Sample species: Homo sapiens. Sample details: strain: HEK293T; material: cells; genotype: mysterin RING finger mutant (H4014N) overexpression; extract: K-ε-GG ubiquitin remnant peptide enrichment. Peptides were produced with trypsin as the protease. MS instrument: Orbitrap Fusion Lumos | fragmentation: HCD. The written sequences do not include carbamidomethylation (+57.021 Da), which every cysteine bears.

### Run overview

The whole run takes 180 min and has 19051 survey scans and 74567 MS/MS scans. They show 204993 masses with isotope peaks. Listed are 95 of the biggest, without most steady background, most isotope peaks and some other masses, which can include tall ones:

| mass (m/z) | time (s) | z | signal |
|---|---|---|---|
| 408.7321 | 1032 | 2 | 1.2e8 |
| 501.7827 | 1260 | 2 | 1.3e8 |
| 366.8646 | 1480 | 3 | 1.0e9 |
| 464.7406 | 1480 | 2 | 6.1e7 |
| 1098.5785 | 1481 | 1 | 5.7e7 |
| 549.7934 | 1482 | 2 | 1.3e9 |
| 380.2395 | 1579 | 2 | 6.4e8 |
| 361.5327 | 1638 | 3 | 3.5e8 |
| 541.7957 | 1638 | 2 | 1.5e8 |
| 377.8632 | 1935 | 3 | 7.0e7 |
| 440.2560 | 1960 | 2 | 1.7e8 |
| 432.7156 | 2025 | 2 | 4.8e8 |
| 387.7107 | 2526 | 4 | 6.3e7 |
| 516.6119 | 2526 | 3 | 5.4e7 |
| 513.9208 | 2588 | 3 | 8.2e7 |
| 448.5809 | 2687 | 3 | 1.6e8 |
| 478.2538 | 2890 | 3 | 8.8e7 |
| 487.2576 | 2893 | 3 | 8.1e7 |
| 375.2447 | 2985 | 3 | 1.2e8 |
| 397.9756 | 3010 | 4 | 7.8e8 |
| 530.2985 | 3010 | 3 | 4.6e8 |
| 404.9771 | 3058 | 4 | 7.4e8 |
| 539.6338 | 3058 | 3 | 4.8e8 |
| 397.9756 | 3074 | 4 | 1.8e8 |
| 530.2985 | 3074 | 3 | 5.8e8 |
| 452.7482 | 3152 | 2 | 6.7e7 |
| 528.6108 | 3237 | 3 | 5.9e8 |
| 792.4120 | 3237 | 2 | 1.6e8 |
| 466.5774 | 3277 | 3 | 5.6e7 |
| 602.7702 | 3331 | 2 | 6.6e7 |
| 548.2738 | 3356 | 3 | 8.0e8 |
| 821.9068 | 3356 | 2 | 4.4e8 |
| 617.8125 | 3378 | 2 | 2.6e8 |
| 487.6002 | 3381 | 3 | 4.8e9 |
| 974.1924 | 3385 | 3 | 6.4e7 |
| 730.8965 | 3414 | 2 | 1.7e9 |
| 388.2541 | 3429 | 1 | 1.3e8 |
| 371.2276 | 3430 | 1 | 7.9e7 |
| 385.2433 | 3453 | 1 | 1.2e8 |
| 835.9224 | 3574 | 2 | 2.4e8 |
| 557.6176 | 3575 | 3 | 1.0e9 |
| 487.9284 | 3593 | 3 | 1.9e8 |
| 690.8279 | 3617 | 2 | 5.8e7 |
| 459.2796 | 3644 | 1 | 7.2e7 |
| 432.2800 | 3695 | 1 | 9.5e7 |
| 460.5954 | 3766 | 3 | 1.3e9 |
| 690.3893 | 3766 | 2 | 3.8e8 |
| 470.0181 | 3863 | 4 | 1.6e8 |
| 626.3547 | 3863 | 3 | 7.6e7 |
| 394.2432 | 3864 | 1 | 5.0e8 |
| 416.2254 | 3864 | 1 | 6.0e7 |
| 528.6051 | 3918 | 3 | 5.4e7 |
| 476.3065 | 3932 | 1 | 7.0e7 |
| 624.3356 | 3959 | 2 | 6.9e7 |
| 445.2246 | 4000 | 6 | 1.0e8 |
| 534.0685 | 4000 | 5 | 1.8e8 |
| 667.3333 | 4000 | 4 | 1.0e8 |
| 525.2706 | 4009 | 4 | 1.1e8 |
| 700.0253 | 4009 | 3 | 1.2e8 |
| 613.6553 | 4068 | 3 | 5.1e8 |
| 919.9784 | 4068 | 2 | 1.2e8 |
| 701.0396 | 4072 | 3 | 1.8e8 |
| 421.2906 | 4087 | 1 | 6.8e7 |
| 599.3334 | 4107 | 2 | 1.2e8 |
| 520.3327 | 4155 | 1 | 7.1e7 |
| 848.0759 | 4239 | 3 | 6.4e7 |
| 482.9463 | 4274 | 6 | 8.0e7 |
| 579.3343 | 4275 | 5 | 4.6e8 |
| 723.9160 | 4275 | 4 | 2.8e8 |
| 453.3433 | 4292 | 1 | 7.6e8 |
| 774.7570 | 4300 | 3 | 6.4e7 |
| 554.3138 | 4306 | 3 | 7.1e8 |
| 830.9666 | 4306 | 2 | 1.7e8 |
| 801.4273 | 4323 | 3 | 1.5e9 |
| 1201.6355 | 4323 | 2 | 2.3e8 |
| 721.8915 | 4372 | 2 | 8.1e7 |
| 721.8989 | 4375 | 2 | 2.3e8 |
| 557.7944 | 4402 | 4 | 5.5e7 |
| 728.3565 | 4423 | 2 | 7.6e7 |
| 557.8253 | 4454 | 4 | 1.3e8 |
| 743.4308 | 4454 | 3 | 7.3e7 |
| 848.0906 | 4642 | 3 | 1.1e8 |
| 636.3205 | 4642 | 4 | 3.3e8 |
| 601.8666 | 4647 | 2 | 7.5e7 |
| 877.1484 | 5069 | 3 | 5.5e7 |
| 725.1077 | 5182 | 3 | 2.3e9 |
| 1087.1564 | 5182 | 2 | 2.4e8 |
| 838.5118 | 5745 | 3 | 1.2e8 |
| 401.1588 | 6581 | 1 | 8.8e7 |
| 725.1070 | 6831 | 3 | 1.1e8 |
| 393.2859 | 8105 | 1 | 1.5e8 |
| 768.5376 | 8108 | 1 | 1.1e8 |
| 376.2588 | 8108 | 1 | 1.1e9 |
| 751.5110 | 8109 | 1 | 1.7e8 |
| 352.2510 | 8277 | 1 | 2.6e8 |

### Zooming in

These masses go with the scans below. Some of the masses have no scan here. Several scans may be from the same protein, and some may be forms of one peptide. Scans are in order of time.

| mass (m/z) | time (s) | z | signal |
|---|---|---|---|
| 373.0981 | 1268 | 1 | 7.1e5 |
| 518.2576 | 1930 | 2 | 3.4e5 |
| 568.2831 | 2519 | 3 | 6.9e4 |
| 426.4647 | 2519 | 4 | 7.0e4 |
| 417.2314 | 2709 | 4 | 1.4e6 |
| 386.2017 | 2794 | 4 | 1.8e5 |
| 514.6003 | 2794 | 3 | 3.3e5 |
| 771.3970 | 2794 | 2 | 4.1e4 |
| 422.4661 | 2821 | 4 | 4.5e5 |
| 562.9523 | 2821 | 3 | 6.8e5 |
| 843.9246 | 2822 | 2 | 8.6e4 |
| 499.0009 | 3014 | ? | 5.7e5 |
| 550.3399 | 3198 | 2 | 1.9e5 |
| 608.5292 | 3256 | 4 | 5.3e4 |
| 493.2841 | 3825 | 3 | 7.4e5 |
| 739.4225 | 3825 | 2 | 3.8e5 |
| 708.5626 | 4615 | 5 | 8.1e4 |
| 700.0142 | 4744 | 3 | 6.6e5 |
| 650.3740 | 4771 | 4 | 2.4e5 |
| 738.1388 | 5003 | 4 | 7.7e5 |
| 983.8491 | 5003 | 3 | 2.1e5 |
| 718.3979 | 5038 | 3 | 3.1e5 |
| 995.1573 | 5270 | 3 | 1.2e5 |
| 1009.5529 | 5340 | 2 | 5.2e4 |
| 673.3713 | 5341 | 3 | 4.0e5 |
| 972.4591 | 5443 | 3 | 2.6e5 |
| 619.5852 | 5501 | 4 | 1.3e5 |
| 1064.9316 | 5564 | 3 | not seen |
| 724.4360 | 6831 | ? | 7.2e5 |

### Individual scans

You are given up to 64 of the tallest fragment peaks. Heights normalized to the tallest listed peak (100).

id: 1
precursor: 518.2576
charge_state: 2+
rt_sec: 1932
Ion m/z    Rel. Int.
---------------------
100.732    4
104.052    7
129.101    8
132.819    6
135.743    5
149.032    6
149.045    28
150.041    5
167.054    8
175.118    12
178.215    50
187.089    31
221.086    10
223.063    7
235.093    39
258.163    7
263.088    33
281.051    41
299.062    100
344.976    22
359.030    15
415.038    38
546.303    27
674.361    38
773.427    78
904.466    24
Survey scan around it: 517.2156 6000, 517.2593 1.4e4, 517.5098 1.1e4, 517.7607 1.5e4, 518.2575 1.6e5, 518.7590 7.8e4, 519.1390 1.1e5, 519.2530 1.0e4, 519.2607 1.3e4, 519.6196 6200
Peptide: MMVQK[GG]ER (confidence 99%)
From: Multifunctional protein CAD (CAD, P27708)
Matched peaks: [(104.05, "Imm-M"), (175.12, "y1"), (235.09, "a2"), (263.09, "b2"), (546.30, "y3"), (674.36, "y4"), (773.43, "y5"), (904.47, "y6")]

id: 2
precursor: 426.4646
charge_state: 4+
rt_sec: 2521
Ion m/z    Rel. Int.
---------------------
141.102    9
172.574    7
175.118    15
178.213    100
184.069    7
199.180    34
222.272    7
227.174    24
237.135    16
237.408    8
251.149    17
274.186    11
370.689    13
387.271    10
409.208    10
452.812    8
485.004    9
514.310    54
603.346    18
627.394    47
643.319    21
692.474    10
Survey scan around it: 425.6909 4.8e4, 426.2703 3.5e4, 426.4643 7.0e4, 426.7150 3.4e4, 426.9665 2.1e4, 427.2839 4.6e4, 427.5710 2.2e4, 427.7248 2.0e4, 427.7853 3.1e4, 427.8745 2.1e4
Peptide: VHVDCM[Oxidation]TSQK[GG]LVR (confidence 90%)
From: Multifunctional protein CAD (CAD, P27708)
Matched peaks: [(175.12, "y1"), (237.14, "b2"), (274.19, "y2"), (387.27, "y3")]

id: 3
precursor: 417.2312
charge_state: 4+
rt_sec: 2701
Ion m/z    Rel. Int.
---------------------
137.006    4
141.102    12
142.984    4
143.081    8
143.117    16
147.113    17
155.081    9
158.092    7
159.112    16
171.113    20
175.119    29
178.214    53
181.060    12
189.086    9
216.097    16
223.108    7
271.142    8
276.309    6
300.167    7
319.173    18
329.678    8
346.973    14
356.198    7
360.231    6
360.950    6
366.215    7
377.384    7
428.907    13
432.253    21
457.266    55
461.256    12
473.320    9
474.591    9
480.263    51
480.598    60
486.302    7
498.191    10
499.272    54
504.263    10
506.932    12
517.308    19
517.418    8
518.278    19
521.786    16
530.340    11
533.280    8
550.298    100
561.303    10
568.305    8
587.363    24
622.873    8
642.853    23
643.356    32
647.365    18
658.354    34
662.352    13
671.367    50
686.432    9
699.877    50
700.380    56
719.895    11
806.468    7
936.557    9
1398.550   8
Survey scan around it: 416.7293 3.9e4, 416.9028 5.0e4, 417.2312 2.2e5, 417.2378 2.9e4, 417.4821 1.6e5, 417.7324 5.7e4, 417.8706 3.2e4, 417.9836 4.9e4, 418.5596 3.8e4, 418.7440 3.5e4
Peptide: LGPGK[GG]GEVRPELGSR (confidence 99%)
From: Multifunctional protein CAD (CAD, P27708)
Matched peaks: [(143.12, "a2"), (155.08, "GP internal"), (158.09, "y1-NH3"), (171.11, "b2"), (175.12, "y1"), (300.17, "GK[GG] internal"), (319.17, "y3"), (329.68, "y6 2+"), (432.25, "y4"), (457.27, "y8 2+"), (499.27, "y13 3+"), (518.28, "y14 3+"), (521.79, "y9 2+"), (550.30, "y10 2+"), (561.30, "y5"), (658.35, "y6"), (671.37, "y11 2+"), (699.88, "y12 2+"), (700.38, "y12 2+ iso1")]

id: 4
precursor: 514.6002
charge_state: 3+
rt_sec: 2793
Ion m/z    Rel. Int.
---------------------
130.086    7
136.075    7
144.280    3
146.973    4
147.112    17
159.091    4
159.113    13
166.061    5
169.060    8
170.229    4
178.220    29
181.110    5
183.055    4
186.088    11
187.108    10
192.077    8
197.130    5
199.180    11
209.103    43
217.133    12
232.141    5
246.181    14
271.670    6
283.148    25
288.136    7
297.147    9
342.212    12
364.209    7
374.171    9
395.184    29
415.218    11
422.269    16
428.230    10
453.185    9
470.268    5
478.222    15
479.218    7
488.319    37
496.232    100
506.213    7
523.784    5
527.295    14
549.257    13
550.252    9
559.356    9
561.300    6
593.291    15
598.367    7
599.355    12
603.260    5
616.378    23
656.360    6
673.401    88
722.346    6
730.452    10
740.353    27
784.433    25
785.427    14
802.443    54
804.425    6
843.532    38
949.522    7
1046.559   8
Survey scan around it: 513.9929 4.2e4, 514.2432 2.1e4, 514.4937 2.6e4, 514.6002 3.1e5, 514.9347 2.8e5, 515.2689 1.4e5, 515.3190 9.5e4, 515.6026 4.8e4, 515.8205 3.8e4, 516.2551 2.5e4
Peptide: AHWTPFEGQK[GG]VK (confidence 99%)
From: Multifunctional protein CAD (CAD, P27708)
Matched peaks: [(130.09, "y1-NH3"), (147.11, "y1"), (159.09, "Imm-W"), (181.11, "a2"), (186.09, "GQ internal"), (209.10, "b2"), (246.18, "y2"), (288.14, "b5-H2O 2+"), (297.15, "b5 2+"), (342.21, "K[GG]V internal"), (374.17, "PFE internal"), (395.18, "b3"), (478.22, "b4-H2O"), (488.32, "y3"), (496.23, "b4"), (523.78, "y8 2+"), (527.30, "GQK[GG]V internal"), (593.29, "b5"), (598.37, "y4-H2O"), (599.36, "y4-NH3"), (616.38, "y4"), (673.40, "y5"), (722.35, "b6-H2O"), (740.35, "b6"), (784.43, "y6-H2O"), (785.43, "y6-NH3"), (802.44, "y6"), (949.52, "y7"), (1046.56, "y8")]

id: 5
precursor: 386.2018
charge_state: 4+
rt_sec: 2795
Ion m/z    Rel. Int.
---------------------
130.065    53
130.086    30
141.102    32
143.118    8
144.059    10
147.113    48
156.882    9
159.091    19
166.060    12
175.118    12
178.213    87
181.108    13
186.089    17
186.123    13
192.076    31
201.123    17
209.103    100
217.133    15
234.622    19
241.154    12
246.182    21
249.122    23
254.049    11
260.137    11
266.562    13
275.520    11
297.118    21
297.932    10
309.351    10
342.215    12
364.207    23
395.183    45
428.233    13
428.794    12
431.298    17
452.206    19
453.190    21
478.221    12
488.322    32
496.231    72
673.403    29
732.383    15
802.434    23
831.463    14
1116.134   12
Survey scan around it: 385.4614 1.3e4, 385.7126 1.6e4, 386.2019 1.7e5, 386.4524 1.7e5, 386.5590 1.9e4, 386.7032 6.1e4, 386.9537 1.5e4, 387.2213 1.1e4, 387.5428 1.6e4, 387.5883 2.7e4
Same neutral mass as scan 4, at another charge and at about the same time. The peaks in common include scan 4's b2, b3, b4, y1, y2, y3, y5 and y6.
Peptide: AHWTPFEGQK[GG]VK (confidence 99%)
From: Multifunctional protein CAD (CAD, P27708)
Matched peaks: [(130.09, "y1-NH3"), (147.11, "y1"), (159.09, "Imm-W"), (181.11, "a2"), (186.09, "GQ internal"), (209.10, "b2"), (246.18, "y2"), (342.22, "K[GG]V internal"), (395.18, "b3"), (478.22, "b4-H2O"), (488.32, "y3"), (496.23, "b4"), (673.40, "y5"), (802.43, "y6")]

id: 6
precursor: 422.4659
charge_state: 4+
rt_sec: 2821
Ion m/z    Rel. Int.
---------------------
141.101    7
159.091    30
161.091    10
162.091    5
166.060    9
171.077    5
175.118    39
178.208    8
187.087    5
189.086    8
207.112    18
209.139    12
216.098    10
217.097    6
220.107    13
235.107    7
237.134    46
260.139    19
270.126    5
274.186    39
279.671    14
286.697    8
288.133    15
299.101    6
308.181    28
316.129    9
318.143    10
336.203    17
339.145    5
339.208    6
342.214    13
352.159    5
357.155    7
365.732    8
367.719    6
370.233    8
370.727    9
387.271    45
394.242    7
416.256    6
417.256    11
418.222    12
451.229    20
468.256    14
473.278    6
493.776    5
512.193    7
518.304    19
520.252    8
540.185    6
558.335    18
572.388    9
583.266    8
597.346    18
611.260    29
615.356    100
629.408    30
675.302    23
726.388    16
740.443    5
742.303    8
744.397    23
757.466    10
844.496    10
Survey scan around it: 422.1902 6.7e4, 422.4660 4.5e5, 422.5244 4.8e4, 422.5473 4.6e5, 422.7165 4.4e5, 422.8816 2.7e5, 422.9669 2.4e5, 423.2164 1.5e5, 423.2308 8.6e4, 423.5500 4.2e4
Against scan 2, this peptide measures about 15.99 Da lighter. Shared peaks include that scan's b2, y1, y2 and y3.
Peptide: VHVDCMTSQK[GG]LVR (confidence 99%)
From: Multifunctional protein CAD (CAD, P27708)
Matched peaks: [(175.12, "y1"), (209.14, "a2"), (237.13, "b2"), (274.19, "y2"), (336.20, "b3"), (352.16, "HVD internal"), (370.73, "y5-NH3 2+"), (387.27, "y3"), (451.23, "b4"), (473.28, "y7 2+"), (512.19, "HVDC internal"), (583.27, "a5"), (611.26, "b5"), (629.41, "y4"), (740.44, "y5-NH3"), (742.30, "b6"), (757.47, "y5"), (844.50, "y6")]

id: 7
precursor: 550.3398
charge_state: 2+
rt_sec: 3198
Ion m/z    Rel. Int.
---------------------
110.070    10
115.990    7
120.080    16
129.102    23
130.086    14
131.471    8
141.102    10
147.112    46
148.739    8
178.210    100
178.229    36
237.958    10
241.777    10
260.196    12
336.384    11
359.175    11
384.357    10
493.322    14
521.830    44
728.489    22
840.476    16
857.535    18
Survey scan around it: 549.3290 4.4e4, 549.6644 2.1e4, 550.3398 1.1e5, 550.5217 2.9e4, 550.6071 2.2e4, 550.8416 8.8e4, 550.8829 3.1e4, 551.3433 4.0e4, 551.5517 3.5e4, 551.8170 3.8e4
Peptide: K[GG]EEILLIK (confidence 99%)
From: Multifunctional protein CAD (CAD, P27708)
Matched peaks: [(129.10, "y1-H2O"), (130.09, "y1-NH3"), (147.11, "y1"), (260.20, "y2"), (728.49, "y6"), (840.48, "b6"), (857.54, "y7")]

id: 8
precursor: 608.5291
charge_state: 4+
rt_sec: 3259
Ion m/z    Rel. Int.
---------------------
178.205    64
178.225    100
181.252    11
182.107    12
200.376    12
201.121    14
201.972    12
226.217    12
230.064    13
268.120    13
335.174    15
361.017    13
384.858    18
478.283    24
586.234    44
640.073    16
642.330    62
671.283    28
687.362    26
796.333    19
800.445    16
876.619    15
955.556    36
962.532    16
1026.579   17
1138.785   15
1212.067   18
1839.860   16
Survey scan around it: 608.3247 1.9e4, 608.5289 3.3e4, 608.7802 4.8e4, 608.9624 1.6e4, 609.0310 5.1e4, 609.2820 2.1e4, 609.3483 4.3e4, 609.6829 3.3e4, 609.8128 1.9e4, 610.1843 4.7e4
Peptide: QCPLK[GG]VSYGIGDEEHDQEGR (confidence 60%)
From: DNA repair nuclease/redox regulator APEX1 (APEX1, P27695), if the peptide is right
Matched peaks: [(586.23, "y10 2+"), (671.28, "y12 2+"), (796.33, "y14 2+")]

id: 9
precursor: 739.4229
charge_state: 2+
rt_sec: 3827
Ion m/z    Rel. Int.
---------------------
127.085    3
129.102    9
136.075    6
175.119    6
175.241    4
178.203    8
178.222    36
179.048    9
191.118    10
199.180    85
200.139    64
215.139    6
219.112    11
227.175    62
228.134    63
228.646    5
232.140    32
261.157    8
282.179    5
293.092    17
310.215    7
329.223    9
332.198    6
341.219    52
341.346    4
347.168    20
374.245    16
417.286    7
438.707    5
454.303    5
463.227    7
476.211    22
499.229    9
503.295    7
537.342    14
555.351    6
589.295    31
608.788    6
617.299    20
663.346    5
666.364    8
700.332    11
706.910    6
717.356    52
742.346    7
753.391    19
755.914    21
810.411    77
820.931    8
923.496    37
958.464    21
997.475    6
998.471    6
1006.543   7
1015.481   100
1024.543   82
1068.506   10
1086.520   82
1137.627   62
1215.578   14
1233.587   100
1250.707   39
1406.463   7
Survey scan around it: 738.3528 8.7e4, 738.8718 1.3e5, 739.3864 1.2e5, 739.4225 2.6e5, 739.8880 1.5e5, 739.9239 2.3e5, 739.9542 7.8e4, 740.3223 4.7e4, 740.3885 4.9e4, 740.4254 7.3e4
Peptide: NILLTIGSYK[GG]NK (confidence 98%)
From: Multifunctional protein CAD (CAD, P27708)
Matched peaks: [(129.10, "y1-H2O"), (136.08, "Imm-Y"), (200.14, "a2"), (228.13, "b2"), (261.16, "y2"), (341.22, "b3"), (454.30, "b4"), (503.30, "y3"), (537.34, "b5-H2O"), (555.35, "b5"), (666.36, "y4"), (753.39, "y5"), (810.41, "y6"), (923.50, "y7"), (1006.54, "y8-H2O"), (1024.54, "y8"), (1137.63, "y9"), (1250.71, "y10")]

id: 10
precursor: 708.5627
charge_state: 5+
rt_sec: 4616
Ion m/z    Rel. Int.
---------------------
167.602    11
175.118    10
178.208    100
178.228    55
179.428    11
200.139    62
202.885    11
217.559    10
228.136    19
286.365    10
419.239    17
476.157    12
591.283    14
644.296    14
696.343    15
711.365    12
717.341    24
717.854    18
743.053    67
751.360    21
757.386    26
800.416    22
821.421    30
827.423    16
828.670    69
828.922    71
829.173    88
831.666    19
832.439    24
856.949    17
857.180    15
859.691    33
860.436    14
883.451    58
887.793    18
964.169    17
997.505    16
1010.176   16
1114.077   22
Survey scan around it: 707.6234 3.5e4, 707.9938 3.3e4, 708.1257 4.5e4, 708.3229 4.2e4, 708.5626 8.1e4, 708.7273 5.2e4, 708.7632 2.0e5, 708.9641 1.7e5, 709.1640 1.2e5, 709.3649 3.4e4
Peptide: NLDAVHDITVAYPHNIPQSEK[GG]HLLQGDFPR (confidence 90%)
From: Lysocardiolipin acyltransferase 1 (LCLAT1, Q6UWP7)
Matched peaks: [(175.12, "y1"), (200.14, "a2"), (228.14, "b2"), (419.24, "y3"), (591.28, "y5"), (696.34, "b13-H2O 2+"), (743.05, "y18 3+"), (832.44, "y7"), (860.44, "b8-H2O"), (883.45, "y14 2+"), (887.79, "y22 3+"), (1114.08, "y18 2+")]

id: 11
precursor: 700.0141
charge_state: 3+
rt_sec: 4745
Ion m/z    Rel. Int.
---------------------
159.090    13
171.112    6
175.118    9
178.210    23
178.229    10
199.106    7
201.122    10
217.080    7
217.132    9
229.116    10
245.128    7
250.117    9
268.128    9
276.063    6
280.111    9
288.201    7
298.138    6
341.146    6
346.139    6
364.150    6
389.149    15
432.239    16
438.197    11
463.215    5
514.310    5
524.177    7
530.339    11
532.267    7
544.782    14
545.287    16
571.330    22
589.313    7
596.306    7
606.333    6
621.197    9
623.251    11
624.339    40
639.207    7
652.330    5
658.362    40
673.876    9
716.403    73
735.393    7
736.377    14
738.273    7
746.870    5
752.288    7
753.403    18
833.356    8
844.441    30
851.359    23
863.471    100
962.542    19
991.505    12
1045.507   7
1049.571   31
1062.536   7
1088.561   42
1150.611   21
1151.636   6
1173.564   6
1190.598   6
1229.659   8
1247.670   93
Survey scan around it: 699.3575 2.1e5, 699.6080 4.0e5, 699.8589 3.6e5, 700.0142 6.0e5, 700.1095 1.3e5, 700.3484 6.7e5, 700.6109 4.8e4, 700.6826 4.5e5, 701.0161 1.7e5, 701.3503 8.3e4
Peptide: IDCFSEVPTSVFGEK[GG]LR (confidence 99%)
From: Nucleolar protein 56 (NOP56, O00567)
Matched peaks: [(171.11, "PT-CO internal"), (175.12, "y1"), (199.11, "PT internal"), (201.12, "a2"), (217.08, "SE internal"), (229.12, "b2"), (276.06, "DC internal"), (288.20, "y2"), (346.14, "FSE-H2O internal"), (364.15, "FSE internal"), (389.15, "b3"), (432.24, "y6 2+"), (463.22, "FSEV internal"), (524.18, "CFSE internal"), (530.34, "y3"), (623.25, "b5"), (624.34, "y10 2+"), (673.88, "y11 2+"), (716.40, "y5"), (752.29, "b6"), (833.36, "b7-H2O"), (851.36, "b7"), (863.47, "y6"), (962.54, "y7"), (1049.57, "y8"), (1150.61, "y9"), (1229.66, "y10-H2O"), (1247.67, "y10")]

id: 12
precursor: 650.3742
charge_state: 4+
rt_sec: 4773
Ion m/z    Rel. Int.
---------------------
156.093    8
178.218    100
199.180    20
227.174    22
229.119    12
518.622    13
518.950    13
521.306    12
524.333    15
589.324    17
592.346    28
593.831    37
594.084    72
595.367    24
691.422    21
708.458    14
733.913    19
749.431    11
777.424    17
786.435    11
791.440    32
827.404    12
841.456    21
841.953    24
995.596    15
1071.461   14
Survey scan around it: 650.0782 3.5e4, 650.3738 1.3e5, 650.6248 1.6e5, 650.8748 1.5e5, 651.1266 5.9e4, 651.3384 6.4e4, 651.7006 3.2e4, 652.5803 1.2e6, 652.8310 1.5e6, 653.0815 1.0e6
Peptide: LLPPGAVVAVGASGGK[GG]DSTVLAHVLR (confidence 90%)
From: Cytoplasmic tRNA 2-thiolation protein 1 (CTU1, Q7Z7A3)
Matched peaks: [(199.18, "a2"), (227.17, "b2"), (518.62, "y14 3+"), (521.31, "PPGAVV internal"), (524.33, "y4"), (593.83, "y24 4+"), (594.08, "y24 4+ iso1"), (595.37, "y5"), (691.42, "y6-NH3"), (708.46, "y6"), (733.91, "y13 2+"), (777.42, "y14 2+"), (791.44, "y24 3+"), (841.46, "y16 2+"), (841.95, "y16 2+ iso1"), (995.60, "y9")]

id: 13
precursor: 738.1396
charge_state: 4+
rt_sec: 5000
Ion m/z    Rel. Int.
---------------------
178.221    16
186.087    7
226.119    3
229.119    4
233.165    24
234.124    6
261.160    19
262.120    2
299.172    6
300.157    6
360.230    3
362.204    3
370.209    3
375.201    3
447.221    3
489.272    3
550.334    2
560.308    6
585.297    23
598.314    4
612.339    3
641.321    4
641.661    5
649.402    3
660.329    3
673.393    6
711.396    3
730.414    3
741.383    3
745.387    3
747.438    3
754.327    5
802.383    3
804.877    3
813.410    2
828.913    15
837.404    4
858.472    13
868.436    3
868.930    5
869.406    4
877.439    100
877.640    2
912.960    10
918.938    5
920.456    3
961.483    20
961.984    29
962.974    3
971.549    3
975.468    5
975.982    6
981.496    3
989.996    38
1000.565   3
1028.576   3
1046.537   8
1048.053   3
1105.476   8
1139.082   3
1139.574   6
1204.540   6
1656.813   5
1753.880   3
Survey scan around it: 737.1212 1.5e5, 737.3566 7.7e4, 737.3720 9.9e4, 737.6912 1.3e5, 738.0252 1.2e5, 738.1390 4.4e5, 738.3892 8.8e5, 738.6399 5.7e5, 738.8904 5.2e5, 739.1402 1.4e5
Peptide: LFVEALGQIGPAPPLK[GG]VHVDCMTSQK (confidence 99%)
From: Multifunctional protein CAD (CAD, P27708)
Matched peaks: [(186.09, "GQ internal"), (226.12, "GPA internal"), (229.12, "VE internal"), (233.17, "a2"), (261.16, "b2"), (299.17, "LGQ internal"), (300.16, "VEA internal"), (360.23, "b3"), (362.20, "y3"), (370.21, "ALGQ internal"), (447.22, "FVEA internal"), (489.27, "b4"), (550.33, "PPLK[GG] internal"), (560.31, "b5"), (585.30, "y14 3+"), (641.32, "y16 3+"), (641.66, "y16 3+ iso1"), (649.40, "PPLK[GG]V internal"), (660.33, "y17 3+"), (673.39, "b6"), (730.41, "b7"), (754.33, "y6"), (828.91, "y13 2+"), (858.47, "b8"), (868.44, "y14-H2O 2+"), (868.93, "y14-NH3 2+"), (877.44, "y14 2+"), (912.96, "y15 2+"), (961.48, "y16 2+"), (961.98, "y16 2+ iso1"), (971.55, "b9"), (990.00, "y17 2+"), (1028.58, "b10"), (1046.54, "y18 2+"), (1105.48, "y9"), (1139.08, "y20 2+"), (1204.54, "y10"), (1656.81, "y13"), (1753.88, "y14")]

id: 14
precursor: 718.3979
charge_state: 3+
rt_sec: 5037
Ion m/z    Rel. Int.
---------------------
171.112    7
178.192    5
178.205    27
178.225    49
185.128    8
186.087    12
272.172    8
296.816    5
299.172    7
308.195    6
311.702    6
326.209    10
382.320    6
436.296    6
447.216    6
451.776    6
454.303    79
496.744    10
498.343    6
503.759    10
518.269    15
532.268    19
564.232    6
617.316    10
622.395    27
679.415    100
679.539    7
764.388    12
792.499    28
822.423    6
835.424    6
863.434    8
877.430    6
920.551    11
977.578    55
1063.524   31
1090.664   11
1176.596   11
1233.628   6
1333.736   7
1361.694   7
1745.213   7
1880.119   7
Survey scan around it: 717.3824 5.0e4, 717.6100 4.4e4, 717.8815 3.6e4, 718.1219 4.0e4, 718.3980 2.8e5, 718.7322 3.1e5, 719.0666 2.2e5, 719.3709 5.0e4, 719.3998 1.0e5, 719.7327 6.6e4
Peptide: CTK[GG]LFVEALGQIGPAPPLK (confidence 99%)
From: Multifunctional protein CAD (CAD, P27708)
Matched peaks: [(171.11, "LG internal"), (185.13, "AL internal"), (186.09, "GQ internal"), (299.17, "LGQ internal"), (308.20, "PPL internal"), (311.70, "y6 2+"), (436.30, "y4-H2O"), (454.30, "y4"), (496.74, "b7 2+"), (532.27, "b8 2+"), (617.32, "b4"), (622.40, "y6"), (679.42, "y7"), (764.39, "b5"), (792.50, "y8"), (863.43, "b6"), (920.55, "y9"), (977.58, "y10"), (1063.52, "b8"), (1090.66, "y11"), (1176.60, "b9"), (1233.63, "b10"), (1361.69, "b11")]

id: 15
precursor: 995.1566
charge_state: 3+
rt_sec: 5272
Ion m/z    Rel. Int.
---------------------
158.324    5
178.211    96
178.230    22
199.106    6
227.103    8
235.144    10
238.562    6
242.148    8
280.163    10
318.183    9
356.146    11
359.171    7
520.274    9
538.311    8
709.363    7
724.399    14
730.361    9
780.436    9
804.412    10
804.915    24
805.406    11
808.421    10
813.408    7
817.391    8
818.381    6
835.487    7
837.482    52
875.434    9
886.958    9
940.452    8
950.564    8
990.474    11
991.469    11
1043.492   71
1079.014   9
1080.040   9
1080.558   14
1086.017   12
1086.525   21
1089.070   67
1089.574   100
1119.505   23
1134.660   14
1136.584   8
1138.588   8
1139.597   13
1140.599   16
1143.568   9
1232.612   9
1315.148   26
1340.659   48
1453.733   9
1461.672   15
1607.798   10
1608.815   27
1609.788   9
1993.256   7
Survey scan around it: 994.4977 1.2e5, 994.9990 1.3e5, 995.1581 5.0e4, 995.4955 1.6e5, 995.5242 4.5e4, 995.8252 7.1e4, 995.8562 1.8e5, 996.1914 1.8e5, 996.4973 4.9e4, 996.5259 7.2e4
Peptide: AGINPFNVPEK[GG]QLNDIEDCDLNVVR (confidence 90%)
From: Proto-oncogene c-Rel (REL, Q04864)
Matched peaks: [(242.15, "b3"), (875.43, "y7"), (990.47, "y8"), (991.47, "y8 iso1"), (1086.02, "y17 2+"), (1086.53, "y17 2+ iso1"), (1119.51, "y9"), (1232.61, "y10"), (1461.67, "y12")]

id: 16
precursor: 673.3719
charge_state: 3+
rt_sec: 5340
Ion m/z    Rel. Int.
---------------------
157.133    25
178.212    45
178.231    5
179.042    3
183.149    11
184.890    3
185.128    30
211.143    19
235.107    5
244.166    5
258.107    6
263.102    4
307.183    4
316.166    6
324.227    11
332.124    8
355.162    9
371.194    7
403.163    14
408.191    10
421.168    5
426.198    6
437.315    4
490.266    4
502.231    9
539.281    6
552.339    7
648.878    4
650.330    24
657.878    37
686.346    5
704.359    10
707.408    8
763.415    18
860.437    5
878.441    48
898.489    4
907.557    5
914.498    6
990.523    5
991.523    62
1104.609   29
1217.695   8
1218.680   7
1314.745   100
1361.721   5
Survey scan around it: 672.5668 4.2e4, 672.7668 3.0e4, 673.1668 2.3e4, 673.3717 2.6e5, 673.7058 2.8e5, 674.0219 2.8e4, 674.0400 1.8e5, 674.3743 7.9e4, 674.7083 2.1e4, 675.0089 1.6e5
Peptide: LAADFSVPLIIDIK[GG]CTK (confidence 99%)
From: Multifunctional protein CAD (CAD, P27708)
Matched peaks: [(157.13, "a2"), (183.15, "PL-CO internal"), (185.13, "b2"), (211.14, "PL internal"), (235.11, "FS internal"), (258.11, "AAD internal"), (263.10, "DF internal"), (324.23, "PLI internal"), (371.19, "b4"), (408.19, "y3"), (437.32, "PLII internal"), (552.34, "PLIID internal"), (648.88, "y10-H2O 2+"), (650.33, "y4"), (657.88, "y10 2+"), (686.35, "b7-H2O"), (704.36, "b7"), (707.41, "y11 2+"), (763.42, "y5"), (860.44, "y6-H2O"), (878.44, "y6"), (914.50, "b9"), (991.52, "y7"), (1104.61, "y8"), (1217.70, "y9"), (1314.75, "y10")]

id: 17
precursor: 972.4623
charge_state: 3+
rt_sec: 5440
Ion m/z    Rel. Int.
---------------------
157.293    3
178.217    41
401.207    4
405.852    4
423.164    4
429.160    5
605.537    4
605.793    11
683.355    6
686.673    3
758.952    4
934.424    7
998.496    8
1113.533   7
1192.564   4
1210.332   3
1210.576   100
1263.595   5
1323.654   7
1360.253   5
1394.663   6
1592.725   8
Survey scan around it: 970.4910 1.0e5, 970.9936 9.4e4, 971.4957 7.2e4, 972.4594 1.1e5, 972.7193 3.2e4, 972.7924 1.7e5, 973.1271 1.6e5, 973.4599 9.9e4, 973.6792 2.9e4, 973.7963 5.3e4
Peptide: GTK[GG]QEEFESIEEALPDTDVLYMTR (confidence 90%)
From: Multifunctional protein CAD (CAD, P27708)
Matched peaks: [(401.21, "b3"), (429.16, "PDTD internal"), (605.79, "y10 2+"), (683.36, "y5"), (934.42, "b7"), (998.50, "y8"), (1113.53, "y9"), (1192.56, "y10-H2O"), (1210.58, "y10"), (1263.60, "b10"), (1323.65, "y11"), (1592.73, "b13")]

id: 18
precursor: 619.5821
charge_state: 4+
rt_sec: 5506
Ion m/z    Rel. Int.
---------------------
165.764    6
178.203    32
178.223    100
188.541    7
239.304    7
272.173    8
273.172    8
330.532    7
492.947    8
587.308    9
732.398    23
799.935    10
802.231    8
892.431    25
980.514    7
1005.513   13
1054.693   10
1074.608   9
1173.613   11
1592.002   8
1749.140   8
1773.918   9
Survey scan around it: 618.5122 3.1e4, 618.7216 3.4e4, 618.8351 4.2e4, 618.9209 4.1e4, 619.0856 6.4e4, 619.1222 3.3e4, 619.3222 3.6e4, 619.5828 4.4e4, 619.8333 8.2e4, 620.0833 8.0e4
Peptide: LDYFLLSHSLLPALCDSK[GG]IR (confidence 60%)
From: DNA repair nuclease/redox regulator APEX1 (APEX1, P27695), if the peptide is right
Matched peaks: [(587.31, "y9 2+"), (732.40, "y5"), (892.43, "y6"), (1005.51, "y7"), (1173.61, "y9")]

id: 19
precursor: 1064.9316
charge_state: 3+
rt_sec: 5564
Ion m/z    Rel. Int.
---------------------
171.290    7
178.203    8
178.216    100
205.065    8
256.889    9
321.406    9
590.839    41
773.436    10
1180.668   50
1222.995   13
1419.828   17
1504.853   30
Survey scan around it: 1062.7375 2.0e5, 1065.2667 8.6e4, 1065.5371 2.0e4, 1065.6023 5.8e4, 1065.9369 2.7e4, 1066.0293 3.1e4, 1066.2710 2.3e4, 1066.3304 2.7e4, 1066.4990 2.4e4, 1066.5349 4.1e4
Peptide: VGK[GG]AVTPPMPLLTPATPGGLPPAAAVAAAAATAK (confidence 60%)
From: Poly(U)-binding-splicing factor PUF60 (PUF60, Q9UHX1), if the peptide is right
Matched peaks: [(590.84, "y14 2+"), (1180.67, "y14"), (1419.83, "b13"), (1504.85, "y18")]

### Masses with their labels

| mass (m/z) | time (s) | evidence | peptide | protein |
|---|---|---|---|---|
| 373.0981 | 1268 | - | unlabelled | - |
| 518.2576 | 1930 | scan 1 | MMVQK[GG]ER | CAD |
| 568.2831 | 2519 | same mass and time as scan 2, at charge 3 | VHVDCM[Oxidation]TSQK[GG]LVR | CAD |
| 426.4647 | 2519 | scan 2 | VHVDCM[Oxidation]TSQK[GG]LVR | CAD |
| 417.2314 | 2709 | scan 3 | LGPGK[GG]GEVRPELGSR | CAD |
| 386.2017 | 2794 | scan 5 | AHWTPFEGQK[GG]VK | CAD |
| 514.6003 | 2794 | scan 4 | AHWTPFEGQK[GG]VK | CAD |
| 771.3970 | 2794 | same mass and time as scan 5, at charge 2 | AHWTPFEGQK[GG]VK | CAD |
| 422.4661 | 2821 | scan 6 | VHVDCMTSQK[GG]LVR | CAD |
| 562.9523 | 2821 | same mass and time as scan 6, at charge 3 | VHVDCMTSQK[GG]LVR | CAD |
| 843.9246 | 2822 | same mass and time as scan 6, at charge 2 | VHVDCMTSQK[GG]LVR | CAD |
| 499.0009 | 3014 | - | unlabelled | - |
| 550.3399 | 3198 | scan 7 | K[GG]EEILLIK | CAD |
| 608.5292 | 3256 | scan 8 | QCPLK[GG]VSYGIGDEEHDQEGR (uncertain) | APEX1, if the peptide is right |
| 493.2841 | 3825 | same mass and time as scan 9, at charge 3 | NILLTIGSYK[GG]NK | CAD |
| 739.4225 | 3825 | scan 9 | NILLTIGSYK[GG]NK | CAD |
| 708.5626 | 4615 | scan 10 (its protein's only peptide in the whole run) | NLDAVHDITVAYPHNIPQSEK[GG]HLLQGDFPR | LCLAT1 (rests on one peptide) |
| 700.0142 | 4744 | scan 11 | IDCFSEVPTSVFGEK[GG]LR | NOP56 |
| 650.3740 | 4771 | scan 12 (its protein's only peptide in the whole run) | LLPPGAVVAVGASGGK[GG]DSTVLAHVLR | CTU1 (rests on one peptide) |
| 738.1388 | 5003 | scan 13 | LFVEALGQIGPAPPLK[GG]VHVDCMTSQK | CAD |
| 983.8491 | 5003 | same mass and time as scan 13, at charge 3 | LFVEALGQIGPAPPLK[GG]VHVDCMTSQK | CAD |
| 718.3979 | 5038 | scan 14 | CTK[GG]LFVEALGQIGPAPPLK | CAD |
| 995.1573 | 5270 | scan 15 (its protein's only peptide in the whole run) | AGINPFNVPEK[GG]QLNDIEDCDLNVVR | REL (rests on one peptide) |
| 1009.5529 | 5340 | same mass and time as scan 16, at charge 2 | LAADFSVPLIIDIK[GG]CTK | CAD |
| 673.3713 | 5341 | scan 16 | LAADFSVPLIIDIK[GG]CTK | CAD |
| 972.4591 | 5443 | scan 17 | GTK[GG]QEEFESIEEALPDTDVLYMTR | CAD |
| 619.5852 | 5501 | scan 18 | LDYFLLSHSLLPALCDSK[GG]IR (uncertain) | APEX1, if the peptide is right |
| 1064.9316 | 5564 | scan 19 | VGK[GG]AVTPPMPLLTPATPGGLPPAAAVAAAAATAK (uncertain) | PUF60, if the peptide is right |
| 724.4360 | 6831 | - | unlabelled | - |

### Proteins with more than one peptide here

- Scans 1, 2, 3, 4, 5, 6, 7, 9, 13, 14, 16 and 17: 10 peptides of Multifunctional protein CAD (CAD, P27708). These scans cover residues 1314-1325, 1418-1463, 1618-1625, 1653-1667, 1769-1780, 1949-1955 and 2123-2146 of its 2225 residues.